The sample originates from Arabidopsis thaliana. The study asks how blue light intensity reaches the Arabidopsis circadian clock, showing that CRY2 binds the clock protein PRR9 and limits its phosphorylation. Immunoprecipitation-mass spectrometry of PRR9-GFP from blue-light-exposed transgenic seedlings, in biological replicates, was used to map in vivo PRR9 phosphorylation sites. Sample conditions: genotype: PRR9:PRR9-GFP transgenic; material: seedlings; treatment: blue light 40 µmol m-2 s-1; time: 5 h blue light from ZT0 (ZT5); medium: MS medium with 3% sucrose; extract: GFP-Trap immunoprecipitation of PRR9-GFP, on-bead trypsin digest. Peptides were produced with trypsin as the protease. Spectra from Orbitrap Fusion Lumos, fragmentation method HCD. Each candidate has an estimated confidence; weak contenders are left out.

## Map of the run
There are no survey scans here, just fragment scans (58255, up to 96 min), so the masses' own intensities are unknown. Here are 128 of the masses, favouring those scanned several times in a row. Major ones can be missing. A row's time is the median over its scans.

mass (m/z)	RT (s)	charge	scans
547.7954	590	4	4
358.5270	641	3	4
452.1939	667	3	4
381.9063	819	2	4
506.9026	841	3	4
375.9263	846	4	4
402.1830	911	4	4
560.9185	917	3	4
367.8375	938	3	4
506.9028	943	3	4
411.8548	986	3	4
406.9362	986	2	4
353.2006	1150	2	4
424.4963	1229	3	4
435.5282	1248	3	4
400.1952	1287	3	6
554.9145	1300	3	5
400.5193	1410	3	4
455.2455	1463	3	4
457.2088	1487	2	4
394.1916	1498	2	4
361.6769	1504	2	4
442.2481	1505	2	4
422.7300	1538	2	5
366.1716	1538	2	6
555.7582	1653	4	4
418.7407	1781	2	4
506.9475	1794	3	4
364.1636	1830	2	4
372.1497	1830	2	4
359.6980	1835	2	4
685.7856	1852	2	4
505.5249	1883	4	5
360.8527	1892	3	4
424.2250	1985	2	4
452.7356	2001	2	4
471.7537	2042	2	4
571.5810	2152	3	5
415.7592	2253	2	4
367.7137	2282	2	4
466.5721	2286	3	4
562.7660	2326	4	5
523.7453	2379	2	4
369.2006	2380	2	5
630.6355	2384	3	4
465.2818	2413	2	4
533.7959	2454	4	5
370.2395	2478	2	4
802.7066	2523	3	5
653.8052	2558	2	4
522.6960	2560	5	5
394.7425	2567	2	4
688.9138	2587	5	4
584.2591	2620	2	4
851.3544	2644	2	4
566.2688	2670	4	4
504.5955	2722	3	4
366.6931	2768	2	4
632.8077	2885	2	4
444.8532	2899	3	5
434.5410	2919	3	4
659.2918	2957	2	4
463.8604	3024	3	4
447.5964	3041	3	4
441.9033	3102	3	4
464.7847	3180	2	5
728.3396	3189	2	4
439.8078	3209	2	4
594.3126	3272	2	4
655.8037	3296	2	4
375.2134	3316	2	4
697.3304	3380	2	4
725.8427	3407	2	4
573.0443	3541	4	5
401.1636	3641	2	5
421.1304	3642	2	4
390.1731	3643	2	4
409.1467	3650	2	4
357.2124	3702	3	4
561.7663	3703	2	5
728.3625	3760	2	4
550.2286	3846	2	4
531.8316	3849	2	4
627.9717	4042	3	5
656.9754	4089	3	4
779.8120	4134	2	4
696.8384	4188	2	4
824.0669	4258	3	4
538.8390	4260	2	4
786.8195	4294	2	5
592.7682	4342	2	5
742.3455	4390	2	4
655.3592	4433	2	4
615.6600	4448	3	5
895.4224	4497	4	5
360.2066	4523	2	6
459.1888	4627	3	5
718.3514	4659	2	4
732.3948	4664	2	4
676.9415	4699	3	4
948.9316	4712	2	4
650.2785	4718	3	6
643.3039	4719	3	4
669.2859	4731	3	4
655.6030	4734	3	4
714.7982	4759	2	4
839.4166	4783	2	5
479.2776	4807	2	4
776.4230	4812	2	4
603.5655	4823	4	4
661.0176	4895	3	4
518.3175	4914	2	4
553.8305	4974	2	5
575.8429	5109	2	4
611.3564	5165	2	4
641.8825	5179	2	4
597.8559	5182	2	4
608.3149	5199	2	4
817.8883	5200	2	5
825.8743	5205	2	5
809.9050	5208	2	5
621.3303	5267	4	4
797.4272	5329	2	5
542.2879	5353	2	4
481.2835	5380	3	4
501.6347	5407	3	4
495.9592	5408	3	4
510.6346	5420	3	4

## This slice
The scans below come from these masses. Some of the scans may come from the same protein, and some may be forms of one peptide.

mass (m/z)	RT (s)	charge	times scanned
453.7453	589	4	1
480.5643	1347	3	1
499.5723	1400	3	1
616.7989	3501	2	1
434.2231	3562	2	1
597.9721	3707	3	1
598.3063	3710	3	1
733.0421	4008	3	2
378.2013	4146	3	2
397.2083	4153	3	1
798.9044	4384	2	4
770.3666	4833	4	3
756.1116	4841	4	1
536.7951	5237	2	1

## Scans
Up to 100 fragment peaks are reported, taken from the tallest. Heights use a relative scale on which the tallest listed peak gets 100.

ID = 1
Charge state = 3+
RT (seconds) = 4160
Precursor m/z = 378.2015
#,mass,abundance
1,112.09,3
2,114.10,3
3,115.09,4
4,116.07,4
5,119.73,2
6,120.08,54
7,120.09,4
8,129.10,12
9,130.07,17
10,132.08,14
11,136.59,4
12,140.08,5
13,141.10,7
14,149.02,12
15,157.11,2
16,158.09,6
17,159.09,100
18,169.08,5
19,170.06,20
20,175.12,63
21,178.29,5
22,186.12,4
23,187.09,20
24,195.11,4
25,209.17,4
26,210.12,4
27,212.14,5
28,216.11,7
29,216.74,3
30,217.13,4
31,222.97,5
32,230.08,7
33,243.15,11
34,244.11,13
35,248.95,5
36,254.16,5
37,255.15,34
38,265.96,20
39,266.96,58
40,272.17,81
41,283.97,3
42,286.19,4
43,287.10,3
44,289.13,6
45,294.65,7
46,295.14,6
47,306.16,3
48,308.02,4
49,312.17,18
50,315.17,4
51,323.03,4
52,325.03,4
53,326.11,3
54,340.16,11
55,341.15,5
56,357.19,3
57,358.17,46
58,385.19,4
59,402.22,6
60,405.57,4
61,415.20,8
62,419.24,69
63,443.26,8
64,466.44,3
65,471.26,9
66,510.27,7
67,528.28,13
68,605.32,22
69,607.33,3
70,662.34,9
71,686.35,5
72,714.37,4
What it could be:
#1 KGGDLGWFPR - 99%
What each peak is: 112.09 -> Imm-R-NH3; 120.08 -> Imm-F; 136.59 -> y2²⁺; 157.11 -> y1-H2O; 158.09 -> y1-NH3; 159.09 -> Imm-W; 175.12 -> y1; 186.12 -> b2; 210.12 -> y3²⁺; 216.11 -> GW-CO internal; 230.08 -> GGD internal; 243.15 -> b3; 244.11 -> GW internal; 254.16 -> y2-H2O; 255.15 -> y2-NH3; 272.17 -> y2; 294.65 -> y4-NH3²⁺; 340.16 -> b4-H2O; 341.15 -> b4-NH3; 358.17 -> b4; 402.22 -> y3-NH3; 419.24 -> y3; 443.26 -> a5; 471.26 -> b5; 510.27 -> b6-H2O; 528.28 -> b6; 605.32 -> y4; 662.34 -> y5; 714.37 -> b7

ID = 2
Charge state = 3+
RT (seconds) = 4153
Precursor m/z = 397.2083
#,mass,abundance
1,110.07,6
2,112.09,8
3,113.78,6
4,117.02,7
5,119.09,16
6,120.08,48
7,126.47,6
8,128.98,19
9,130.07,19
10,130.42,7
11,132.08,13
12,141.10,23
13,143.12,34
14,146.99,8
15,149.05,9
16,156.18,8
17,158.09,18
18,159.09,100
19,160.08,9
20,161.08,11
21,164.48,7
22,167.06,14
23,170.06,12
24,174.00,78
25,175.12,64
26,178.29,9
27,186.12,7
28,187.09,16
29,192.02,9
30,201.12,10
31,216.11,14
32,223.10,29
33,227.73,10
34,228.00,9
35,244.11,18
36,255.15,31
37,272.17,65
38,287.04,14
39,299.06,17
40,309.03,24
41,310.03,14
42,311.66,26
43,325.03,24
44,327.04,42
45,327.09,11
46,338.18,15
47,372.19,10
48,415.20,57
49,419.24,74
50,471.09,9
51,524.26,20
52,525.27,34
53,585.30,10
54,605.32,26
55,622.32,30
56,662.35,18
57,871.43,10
Compared with scan 1, this peptide measures about 57.02 Da heavier. The peaks in common include scan 1's y1, y2, y3, y4 and y5. Moved by the same mass: scan 1's b4 to 415.20, b6 to 585.30.
What it could be:
#1 (cam)-KGGDLGWFPR - 70%
What each peak is: 112.09 -> Imm-R-NH3; 120.08 -> Imm-F; 158.09 -> y1-NH3; 159.09 -> Imm-W; 175.12 -> y1; 186.12 -> b1; 216.11 -> GW-CO internal; 244.11 -> GW internal; 255.15 -> y2-NH3; 272.17 -> y2; 415.20 -> b4; 419.24 -> y3; 585.30 -> b6; 605.32 -> y4; 662.35 -> y5

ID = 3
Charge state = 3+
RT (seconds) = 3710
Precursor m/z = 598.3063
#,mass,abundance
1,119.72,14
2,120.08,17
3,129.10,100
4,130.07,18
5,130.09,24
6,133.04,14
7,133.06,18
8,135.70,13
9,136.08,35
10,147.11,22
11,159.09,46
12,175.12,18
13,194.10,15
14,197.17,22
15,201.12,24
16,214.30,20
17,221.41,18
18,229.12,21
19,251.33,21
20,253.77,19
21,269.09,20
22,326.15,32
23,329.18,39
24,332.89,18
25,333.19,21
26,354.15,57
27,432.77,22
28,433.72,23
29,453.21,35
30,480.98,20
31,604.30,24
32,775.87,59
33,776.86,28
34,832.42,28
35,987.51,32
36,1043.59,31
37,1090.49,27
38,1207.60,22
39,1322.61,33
What it could be:
#1 KLDIDGYASRPDQWK at M+1 - 99%
What each peak is: 129.10 -> y1-H2O; 130.09 -> y1-NH3; 136.08 -> Imm-Y; 147.11 -> y1; 159.09 -> Imm-W; 333.19 -> y2; 604.30 -> y10²⁺; 775.87 -> y13²⁺; 832.42 -> y14²⁺; 987.51 -> y8; 1207.60 -> y10; 1322.61 -> y11

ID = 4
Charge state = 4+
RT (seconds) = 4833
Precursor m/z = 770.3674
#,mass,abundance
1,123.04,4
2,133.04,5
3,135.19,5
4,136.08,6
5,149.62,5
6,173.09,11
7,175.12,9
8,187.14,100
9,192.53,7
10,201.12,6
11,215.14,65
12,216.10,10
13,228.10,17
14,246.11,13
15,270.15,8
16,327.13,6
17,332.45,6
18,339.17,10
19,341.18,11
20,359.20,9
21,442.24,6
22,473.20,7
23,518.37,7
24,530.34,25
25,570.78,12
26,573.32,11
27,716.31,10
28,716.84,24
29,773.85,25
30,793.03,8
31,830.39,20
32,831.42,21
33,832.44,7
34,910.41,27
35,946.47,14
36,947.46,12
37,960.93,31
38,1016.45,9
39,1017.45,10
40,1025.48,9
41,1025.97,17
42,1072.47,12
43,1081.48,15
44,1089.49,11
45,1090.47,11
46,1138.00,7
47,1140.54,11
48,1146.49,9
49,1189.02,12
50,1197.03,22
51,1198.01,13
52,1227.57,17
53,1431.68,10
What it could be:
#1 TLISSAITNQETC(cam)LDGFSH(cam)DDADKQVR - 75%
What each peak is: 133.04 -> Imm-C(cam); 175.12 -> y1; 187.14 -> a2; 201.12 -> IS internal; 215.14 -> b2; 216.10 -> TN internal; 228.10 -> SSA-H2O internal; 246.11 -> SSA internal; 359.20 -> ISSA internal; 473.20 -> TNQE internal; 530.34 -> y4; 570.78 -> y9²⁺; 573.32 -> b6; 716.84 -> y25⁴⁺; 773.85 -> y13²⁺; 830.39 -> y14²⁺; 910.41 -> y15²⁺; 946.47 -> y8; 960.93 -> y16²⁺; 1016.45 -> y17-H2O²⁺; 1089.49 -> y18²⁺; 1138.00 -> y19-NH3²⁺; 1140.54 -> y9; 1146.49 -> y19²⁺; 1197.03 -> y20²⁺; 1227.57 -> y10; 1431.68 -> y12

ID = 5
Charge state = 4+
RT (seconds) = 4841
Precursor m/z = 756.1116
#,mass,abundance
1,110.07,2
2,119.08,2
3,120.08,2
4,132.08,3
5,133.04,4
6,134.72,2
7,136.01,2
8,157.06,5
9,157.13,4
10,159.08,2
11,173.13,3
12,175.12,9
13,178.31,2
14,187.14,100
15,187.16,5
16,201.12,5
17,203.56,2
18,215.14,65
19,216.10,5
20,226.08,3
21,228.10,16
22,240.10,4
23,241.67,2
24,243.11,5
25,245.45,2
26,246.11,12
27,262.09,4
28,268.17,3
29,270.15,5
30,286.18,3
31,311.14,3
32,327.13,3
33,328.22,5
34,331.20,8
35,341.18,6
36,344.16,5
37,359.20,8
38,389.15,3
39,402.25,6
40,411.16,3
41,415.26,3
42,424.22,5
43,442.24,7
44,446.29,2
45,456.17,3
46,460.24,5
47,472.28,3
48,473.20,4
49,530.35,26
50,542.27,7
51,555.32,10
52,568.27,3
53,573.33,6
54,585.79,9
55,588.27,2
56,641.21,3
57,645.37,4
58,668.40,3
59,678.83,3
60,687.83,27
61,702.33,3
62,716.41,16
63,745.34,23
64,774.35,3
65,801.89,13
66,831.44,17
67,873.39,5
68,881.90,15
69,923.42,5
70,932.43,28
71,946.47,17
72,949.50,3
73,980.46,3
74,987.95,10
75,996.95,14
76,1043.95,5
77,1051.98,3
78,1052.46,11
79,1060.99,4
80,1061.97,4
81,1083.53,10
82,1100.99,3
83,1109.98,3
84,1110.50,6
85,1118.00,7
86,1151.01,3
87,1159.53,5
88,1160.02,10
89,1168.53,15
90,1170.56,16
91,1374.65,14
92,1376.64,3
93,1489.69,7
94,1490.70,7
What it could be:
#1 TLISSAITNQETC(cam)LDGFSHDDADKQVR - 99%
What each peak is: 110.07 -> Imm-H; 120.08 -> Imm-F; 133.04 -> Imm-C(cam); 159.08 -> SA internal; 173.13 -> IS-CO internal; 175.12 -> y1; 187.14 -> a2; 201.12 -> IS internal; 215.14 -> b2; 216.10 -> TN internal; 228.10 -> SSA-H2O internal; 243.11 -> NQ internal; 246.11 -> SSA internal; 262.09 -> TC(cam) internal; 268.17 -> AIT-H2O internal; 286.18 -> AIT internal; 328.22 -> b3; 359.20 -> ISSA internal; 389.15 -> C(cam)LD internal; 402.25 -> y3; 415.26 -> b4; 473.20 -> TNQE internal; 530.35 -> y4; 542.27 -> y9²⁺; 555.32 -> b6-H2O; 573.33 -> b6; 585.79 -> y10²⁺; 588.27 -> y15³⁺; 645.37 -> y5; 668.40 -> b7-H2O; 678.83 -> y12-H2O²⁺; 687.83 -> y12²⁺; 716.41 -> y6; 745.34 -> y13²⁺; 801.89 -> y14²⁺; 831.44 -> y7; 873.39 -> y15-NH3²⁺; 881.90 -> y15²⁺; 923.42 -> y16-H2O²⁺; 932.43 -> y16²⁺; 946.47 -> y8; 987.95 -> y17-H2O²⁺; 996.95 -> y17²⁺; 1051.98 -> y18-H2O²⁺; 1052.46 -> y18-NH3²⁺; 1060.99 -> y18²⁺; 1083.53 -> y9; 1118.00 -> y19²⁺; 1159.53 -> y20-H2O²⁺; 1160.02 -> y20-NH3²⁺; 1168.53 -> y20²⁺; 1170.56 -> y10; 1374.65 -> y12; 1489.69 -> y13; 1490.70 -> y13 iso1

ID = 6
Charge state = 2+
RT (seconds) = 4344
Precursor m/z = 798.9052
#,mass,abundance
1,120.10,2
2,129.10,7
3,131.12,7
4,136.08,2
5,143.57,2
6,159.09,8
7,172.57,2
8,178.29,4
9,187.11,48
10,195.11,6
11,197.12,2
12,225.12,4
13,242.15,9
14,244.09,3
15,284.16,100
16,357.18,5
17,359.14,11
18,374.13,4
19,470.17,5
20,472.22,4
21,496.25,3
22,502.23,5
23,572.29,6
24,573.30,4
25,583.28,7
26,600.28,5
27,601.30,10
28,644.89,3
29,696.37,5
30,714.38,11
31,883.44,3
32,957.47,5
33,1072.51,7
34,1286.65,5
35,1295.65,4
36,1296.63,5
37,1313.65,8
What it could be:
#1 LQDGWLSNGDKVPPA - 85%
What each peak is: 159.09 -> Imm-W; 187.11 -> y2; 195.11 -> PP internal; 225.12 -> b2-NH3; 242.15 -> b2; 244.09 -> QD internal; 284.16 -> y3; 357.18 -> b3; 359.14 -> DGW internal; 374.13 -> SNGD internal; 472.22 -> DGWL internal; 572.29 -> a5; 600.28 -> b5; 1295.65 -> b12-H2O; 1296.63 -> b12-NH3; 1313.65 -> b12

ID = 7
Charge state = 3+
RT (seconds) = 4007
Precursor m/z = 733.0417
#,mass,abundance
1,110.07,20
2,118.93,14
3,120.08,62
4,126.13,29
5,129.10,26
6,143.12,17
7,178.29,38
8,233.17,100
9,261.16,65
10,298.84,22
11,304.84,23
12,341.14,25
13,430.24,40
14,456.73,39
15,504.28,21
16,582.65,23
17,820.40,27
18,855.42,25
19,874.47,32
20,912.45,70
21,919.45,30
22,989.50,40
What it could be:
#1 FIVQAATYGEKDTLETPSAR - 90%
What each peak is: 120.08 -> Imm-F; 233.17 -> a2; 261.16 -> b2; 430.24 -> y4; 855.42 -> y16²⁺; 874.47 -> y8; 919.45 -> y17²⁺; 989.50 -> y9

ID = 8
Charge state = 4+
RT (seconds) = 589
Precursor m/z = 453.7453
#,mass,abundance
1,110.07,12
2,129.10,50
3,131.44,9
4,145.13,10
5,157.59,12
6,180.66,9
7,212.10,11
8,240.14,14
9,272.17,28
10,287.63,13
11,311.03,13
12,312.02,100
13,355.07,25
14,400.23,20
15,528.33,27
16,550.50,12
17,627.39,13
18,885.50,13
What it could be:
#1 KQKPNTTEEEVKQPR - 90%
What each peak is: 240.14 -> b2-NH3; 272.17 -> y2; 400.23 -> y3; 528.33 -> y4; 627.39 -> y5

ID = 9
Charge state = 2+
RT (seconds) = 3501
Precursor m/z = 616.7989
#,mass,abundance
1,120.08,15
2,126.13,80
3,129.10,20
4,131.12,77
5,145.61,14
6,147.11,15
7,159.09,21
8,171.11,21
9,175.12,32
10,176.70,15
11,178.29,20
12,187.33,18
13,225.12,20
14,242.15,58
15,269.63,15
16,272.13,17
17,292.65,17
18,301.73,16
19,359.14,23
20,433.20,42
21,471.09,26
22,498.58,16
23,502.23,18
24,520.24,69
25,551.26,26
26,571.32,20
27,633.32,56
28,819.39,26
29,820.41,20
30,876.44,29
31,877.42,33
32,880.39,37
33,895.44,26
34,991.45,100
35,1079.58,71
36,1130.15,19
What it could be:
#1 LQDGWLSNGDK - 99%
What each peak is: 129.10 -> y1-H2O; 147.11 -> y1; 159.09 -> Imm-W; 225.12 -> b2-NH3; 242.15 -> b2; 359.14 -> DGW internal; 433.20 -> y4; 502.23 -> y5-H2O; 520.24 -> y5; 551.26 -> y10-H2O²⁺; 633.32 -> y6; 819.39 -> y7; 876.44 -> y8; 991.45 -> y9

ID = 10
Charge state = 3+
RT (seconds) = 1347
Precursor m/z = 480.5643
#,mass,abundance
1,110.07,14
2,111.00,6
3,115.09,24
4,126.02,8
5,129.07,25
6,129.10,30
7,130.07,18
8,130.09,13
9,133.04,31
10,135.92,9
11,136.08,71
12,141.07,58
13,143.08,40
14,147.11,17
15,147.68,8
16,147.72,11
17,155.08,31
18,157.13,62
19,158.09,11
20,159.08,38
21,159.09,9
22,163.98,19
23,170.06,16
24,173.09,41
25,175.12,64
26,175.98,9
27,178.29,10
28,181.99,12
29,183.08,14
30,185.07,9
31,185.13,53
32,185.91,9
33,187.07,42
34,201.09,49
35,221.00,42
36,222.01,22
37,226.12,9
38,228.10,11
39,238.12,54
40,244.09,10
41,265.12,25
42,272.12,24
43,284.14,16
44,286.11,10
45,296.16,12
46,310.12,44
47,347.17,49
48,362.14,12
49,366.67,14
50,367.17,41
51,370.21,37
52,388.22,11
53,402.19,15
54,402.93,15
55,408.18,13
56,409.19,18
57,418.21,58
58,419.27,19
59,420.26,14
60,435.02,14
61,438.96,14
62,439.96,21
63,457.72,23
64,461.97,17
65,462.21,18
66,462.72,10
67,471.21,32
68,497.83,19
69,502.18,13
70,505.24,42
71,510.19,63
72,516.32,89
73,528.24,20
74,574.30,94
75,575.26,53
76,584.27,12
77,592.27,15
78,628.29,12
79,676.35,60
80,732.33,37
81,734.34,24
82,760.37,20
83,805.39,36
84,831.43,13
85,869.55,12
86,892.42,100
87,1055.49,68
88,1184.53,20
What it could be:
#1 IAAEYSEC(cam)PSGKK - 99%
What each peak is: 129.10 -> y1-H2O; 130.09 -> y1-NH3; 133.04 -> Imm-C(cam); 136.08 -> Imm-Y; 147.11 -> y1; 157.13 -> a2; 185.13 -> b2; 272.12 -> AAE internal; 370.21 -> PSGK internal; 419.27 -> y4; 516.32 -> y5; 528.24 -> y9²⁺; 628.29 -> y11²⁺; 676.35 -> y6; 805.39 -> y7; 892.42 -> y8; 1055.49 -> y9; 1184.53 -> y10

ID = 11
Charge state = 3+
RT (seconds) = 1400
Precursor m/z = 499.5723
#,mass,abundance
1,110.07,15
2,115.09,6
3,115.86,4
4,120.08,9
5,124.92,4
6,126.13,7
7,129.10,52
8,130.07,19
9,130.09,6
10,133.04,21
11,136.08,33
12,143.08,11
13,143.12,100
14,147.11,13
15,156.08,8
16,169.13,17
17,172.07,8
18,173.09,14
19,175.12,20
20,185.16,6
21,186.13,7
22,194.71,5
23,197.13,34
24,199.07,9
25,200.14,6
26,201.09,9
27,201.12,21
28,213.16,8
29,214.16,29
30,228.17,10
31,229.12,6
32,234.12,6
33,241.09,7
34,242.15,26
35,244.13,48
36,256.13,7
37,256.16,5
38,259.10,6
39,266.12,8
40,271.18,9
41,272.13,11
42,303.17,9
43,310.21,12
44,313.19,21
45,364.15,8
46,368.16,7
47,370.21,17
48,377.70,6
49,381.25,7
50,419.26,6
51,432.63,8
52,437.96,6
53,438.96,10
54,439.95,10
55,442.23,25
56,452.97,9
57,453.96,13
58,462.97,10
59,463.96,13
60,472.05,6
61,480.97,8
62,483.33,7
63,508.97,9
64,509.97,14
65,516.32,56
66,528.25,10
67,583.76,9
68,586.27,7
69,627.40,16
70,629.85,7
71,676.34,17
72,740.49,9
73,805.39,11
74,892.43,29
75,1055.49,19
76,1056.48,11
Compared with scan 10, the neutral mass is about 57.02 Da heavier. Shared peaks include scan 10's y1, y4, y5, y6, y7, y8, y9 and y9²⁺. Shifted by that mass: that scan's b2 to 242.15.
What it could be:
#1 (cam)-IAAEYSEC(cam)PSGKK - 70%
What each peak is: 129.10 -> y1-H2O; 130.09 -> y1-NH3; 133.04 -> Imm-C(cam); 136.08 -> Imm-Y; 143.12 -> a1; 147.11 -> y1; 214.16 -> a2; 242.15 -> b2; 272.13 -> AAE internal; 313.19 -> b3; 364.15 -> AEY internal; 370.21 -> PSGK internal; 419.26 -> y4; 442.23 -> b4; 516.32 -> y5; 528.25 -> y9²⁺; 583.76 -> y10-H2O²⁺; 676.34 -> y6; 805.39 -> y7; 892.43 -> y8; 1055.49 -> y9

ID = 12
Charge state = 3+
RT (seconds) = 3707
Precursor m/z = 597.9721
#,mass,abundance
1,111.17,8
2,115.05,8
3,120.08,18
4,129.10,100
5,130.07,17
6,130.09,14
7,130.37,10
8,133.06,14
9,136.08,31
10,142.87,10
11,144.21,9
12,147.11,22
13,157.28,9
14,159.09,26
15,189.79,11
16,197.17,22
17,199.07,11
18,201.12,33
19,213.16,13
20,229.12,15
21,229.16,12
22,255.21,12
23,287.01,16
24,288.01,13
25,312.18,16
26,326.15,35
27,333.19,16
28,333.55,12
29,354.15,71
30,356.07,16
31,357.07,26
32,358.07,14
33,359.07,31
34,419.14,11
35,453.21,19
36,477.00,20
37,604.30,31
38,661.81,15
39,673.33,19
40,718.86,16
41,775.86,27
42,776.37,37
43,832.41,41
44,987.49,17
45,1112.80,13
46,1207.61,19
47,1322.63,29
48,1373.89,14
What it could be:
#1 KLDIDGYASRPDQWK - 99%
What each peak is: 129.10 -> y1-H2O; 130.09 -> y1-NH3; 136.08 -> Imm-Y; 147.11 -> y1; 159.09 -> Imm-W; 333.19 -> y2; 604.30 -> y10²⁺; 661.81 -> y11²⁺; 673.33 -> y5; 775.86 -> y13²⁺; 832.41 -> y14²⁺; 987.49 -> y8; 1207.61 -> y10; 1322.63 -> y11

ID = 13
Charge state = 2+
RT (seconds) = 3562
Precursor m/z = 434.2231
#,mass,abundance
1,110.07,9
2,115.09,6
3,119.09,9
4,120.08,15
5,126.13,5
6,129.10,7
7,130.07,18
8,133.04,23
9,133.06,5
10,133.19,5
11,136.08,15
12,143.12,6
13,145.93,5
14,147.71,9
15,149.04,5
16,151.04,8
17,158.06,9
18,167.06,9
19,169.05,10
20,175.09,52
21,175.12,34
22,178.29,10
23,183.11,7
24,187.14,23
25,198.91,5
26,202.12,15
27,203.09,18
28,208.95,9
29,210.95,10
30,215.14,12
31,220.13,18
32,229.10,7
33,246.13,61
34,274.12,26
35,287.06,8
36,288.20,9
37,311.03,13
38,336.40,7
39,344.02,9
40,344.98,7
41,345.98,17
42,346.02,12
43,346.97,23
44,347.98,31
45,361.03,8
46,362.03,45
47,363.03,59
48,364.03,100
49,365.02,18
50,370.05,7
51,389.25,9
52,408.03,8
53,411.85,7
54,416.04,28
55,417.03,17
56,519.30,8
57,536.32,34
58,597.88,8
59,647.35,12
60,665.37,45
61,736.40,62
What it could be:
#1 MAEFTIR - 99%
What each peak is: 120.08 -> Imm-F; 175.09 -> a2; 175.12 -> y1; 203.09 -> b2; 288.20 -> y2; 389.25 -> y3; 536.32 -> y4; 647.35 -> y5-H2O; 665.37 -> y5; 736.40 -> y6

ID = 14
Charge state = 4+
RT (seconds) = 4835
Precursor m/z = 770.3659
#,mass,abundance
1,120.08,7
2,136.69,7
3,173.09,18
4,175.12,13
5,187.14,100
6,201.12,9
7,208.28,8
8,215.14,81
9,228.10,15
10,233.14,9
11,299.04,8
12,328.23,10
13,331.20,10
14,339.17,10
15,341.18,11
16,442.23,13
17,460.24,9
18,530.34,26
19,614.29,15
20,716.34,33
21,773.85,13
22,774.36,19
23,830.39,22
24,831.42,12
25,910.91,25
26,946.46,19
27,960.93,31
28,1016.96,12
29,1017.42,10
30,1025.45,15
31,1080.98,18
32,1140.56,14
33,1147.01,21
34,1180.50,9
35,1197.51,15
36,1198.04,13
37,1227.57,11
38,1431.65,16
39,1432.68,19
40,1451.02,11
Compared with scan 5, this peptide measures about 57.02 Da heavier. Recurring here: that scan's b2, b3, y1, y4 and y8. Moved by the same mass, divided by the ion's charge: scan 5's y9 to 1140.56, y10 to 1227.57, y10²⁺ to 614.29, y12 to 1431.65, y12²⁺ to 716.34.
What it could be:
#1 TLISSAITNQETC(cam)LDGFSH(cam)DDADKQVR - 85%
What each peak is: 120.08 -> Imm-F; 175.12 -> y1; 187.14 -> a2; 201.12 -> IS internal; 215.14 -> b2; 328.23 -> b3; 530.34 -> y4; 614.29 -> y10²⁺; 716.34 -> y12²⁺; 773.85 -> y13²⁺; 774.36 -> y13²⁺ iso1; 830.39 -> y14²⁺; 831.42 -> y7; 946.46 -> y8; 960.93 -> y16²⁺; 1016.96 -> y17-NH3²⁺; 1025.45 -> y17²⁺; 1080.98 -> y18-NH3²⁺; 1140.56 -> y9; 1227.57 -> y10; 1431.65 -> y12; 1432.68 -> y25²⁺

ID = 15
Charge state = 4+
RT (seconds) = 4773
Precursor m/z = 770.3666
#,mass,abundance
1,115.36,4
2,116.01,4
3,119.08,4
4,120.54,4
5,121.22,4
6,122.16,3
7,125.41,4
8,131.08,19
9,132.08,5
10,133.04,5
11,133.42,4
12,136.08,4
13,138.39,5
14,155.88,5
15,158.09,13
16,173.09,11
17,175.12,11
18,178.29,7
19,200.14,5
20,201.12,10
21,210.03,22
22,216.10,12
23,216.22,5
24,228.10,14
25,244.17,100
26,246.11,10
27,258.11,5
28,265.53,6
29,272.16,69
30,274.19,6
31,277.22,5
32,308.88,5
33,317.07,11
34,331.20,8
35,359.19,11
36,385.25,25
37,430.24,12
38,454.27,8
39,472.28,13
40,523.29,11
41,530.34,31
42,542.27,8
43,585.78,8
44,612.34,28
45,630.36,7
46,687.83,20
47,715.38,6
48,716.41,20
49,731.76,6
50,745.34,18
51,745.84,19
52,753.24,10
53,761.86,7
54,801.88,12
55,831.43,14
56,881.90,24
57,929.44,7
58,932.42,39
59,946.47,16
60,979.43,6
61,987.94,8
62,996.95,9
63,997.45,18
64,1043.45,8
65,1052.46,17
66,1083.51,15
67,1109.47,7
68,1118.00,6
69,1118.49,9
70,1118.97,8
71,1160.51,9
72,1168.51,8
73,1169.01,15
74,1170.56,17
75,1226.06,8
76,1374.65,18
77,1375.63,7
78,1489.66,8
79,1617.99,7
The same precursor as scan 14. A modification may sit on another residue here, which would move the fragments between the two sites. Recurring here: that scan's y1, y4, y7 and y8.
What it could be:
#1 (cam)-TLISSAITNQETC(cam)LDGFSHDDADKQVR - 70%
What each peak is: 131.08 -> a1; 133.04 -> Imm-C(cam); 158.09 -> y1-NH3; 175.12 -> y1; 201.12 -> IS internal; 216.10 -> TN internal; 228.10 -> SSA-H2O internal; 244.17 -> a2; 246.11 -> SSA internal; 258.11 -> QE internal; 272.16 -> b2; 274.19 -> y2; 359.19 -> ISSA internal; 385.25 -> b3; 454.27 -> b4-H2O; 472.28 -> b4; 530.34 -> y4; 542.27 -> y9²⁺; 585.78 -> y10²⁺; 612.34 -> b6-H2O; 630.36 -> b6; 687.83 -> y12²⁺; 716.41 -> y6; 745.34 -> y13²⁺; 745.84 -> y13²⁺ iso1; 801.88 -> y14²⁺; 831.43 -> y7; 881.90 -> y15²⁺; 929.44 -> y8-NH3; 932.42 -> y16²⁺; 946.47 -> y8; 987.94 -> y17-H2O²⁺; 996.95 -> y17²⁺; 997.45 -> y17²⁺ iso1; 1052.46 -> y18-NH3²⁺; 1083.51 -> y9; 1109.47 -> y19-NH3²⁺; 1118.00 -> y19²⁺; 1118.49 -> y19²⁺ iso1; 1168.51 -> y20²⁺; 1169.01 -> y20²⁺ iso1; 1170.56 -> y10; 1374.65 -> y12; 1489.66 -> y13

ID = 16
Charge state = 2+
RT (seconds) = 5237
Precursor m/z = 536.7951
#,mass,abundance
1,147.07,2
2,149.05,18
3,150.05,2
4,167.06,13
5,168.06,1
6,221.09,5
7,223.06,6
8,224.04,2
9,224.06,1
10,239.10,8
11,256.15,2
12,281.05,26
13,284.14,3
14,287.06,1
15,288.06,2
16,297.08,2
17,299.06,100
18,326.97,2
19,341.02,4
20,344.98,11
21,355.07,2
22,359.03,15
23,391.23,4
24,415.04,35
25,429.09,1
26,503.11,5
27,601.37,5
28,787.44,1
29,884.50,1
What it could be:
#1 STPWPLPFK - 90%
What each peak is: 391.23 -> y3; 601.37 -> y5; 787.44 -> y6; 884.50 -> y7

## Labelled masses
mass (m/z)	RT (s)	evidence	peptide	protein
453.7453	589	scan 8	KQKPNTTEEEVKQPR	Expressed protein (Q9SHU9)
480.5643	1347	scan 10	IAAEYSEC(cam)PSGKK	Peptidyl-prolyl cis-trans isomerase (A0A178WE75)
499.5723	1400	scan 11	(cam)-IAAEYSEC(cam)PSGKK (uncertain)	Peptidyl-prolyl cis-trans isomerase (A0A178WE75), if the peptide is right
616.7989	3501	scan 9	LQDGWLSNGDK	Peptidyl-prolyl cis-trans isomerase (A0A178WE75)
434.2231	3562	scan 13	MAEFTIR	Expressed protein (Q9SHU9)
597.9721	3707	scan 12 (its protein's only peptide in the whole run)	KLDIDGYASRPDQWK	APUM23 (rests on one peptide)
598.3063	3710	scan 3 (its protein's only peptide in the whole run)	KLDIDGYASRPDQWK at M+1	APUM23 (rests on one peptide)
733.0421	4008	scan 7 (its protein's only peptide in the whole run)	FIVQAATYGEKDTLETPSAR	NRPA1 (rests on one peptide)
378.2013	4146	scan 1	KGGDLGWFPR	Peptidyl-prolyl cis-trans isomerase (A0A178WE75)
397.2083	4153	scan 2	(cam)-KGGDLGWFPR (uncertain)	Peptidyl-prolyl cis-trans isomerase (A0A178WE75), if the peptide is right
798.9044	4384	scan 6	LQDGWLSNGDKVPPA	Peptidyl-prolyl cis-trans isomerase (A0A178WE75)
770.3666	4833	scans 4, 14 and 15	TLISSAITNQETC(cam)LDGFSH(cam)DDADKQVR	PME3
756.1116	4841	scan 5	TLISSAITNQETC(cam)LDGFSHDDADKQVR	PME3
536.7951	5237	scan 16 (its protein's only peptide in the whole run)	STPWPLPFK	At2g21290 (rests on one peptide)

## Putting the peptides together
- Scans 1, 6, 9 and 10: 4 peptides of Peptidyl-prolyl cis-trans isomerase (At1g26550, A0A178WE75). These scans cover residues 63-77 and 82-103 of its 142 residues. Scans 2 and 11 may belong here too.
- Scans 8 and 13: 2 peptides of Expressed protein (At2g15270, Q9SHU9). These scans cover residues 109-115 and 145-159 of its 194 residues.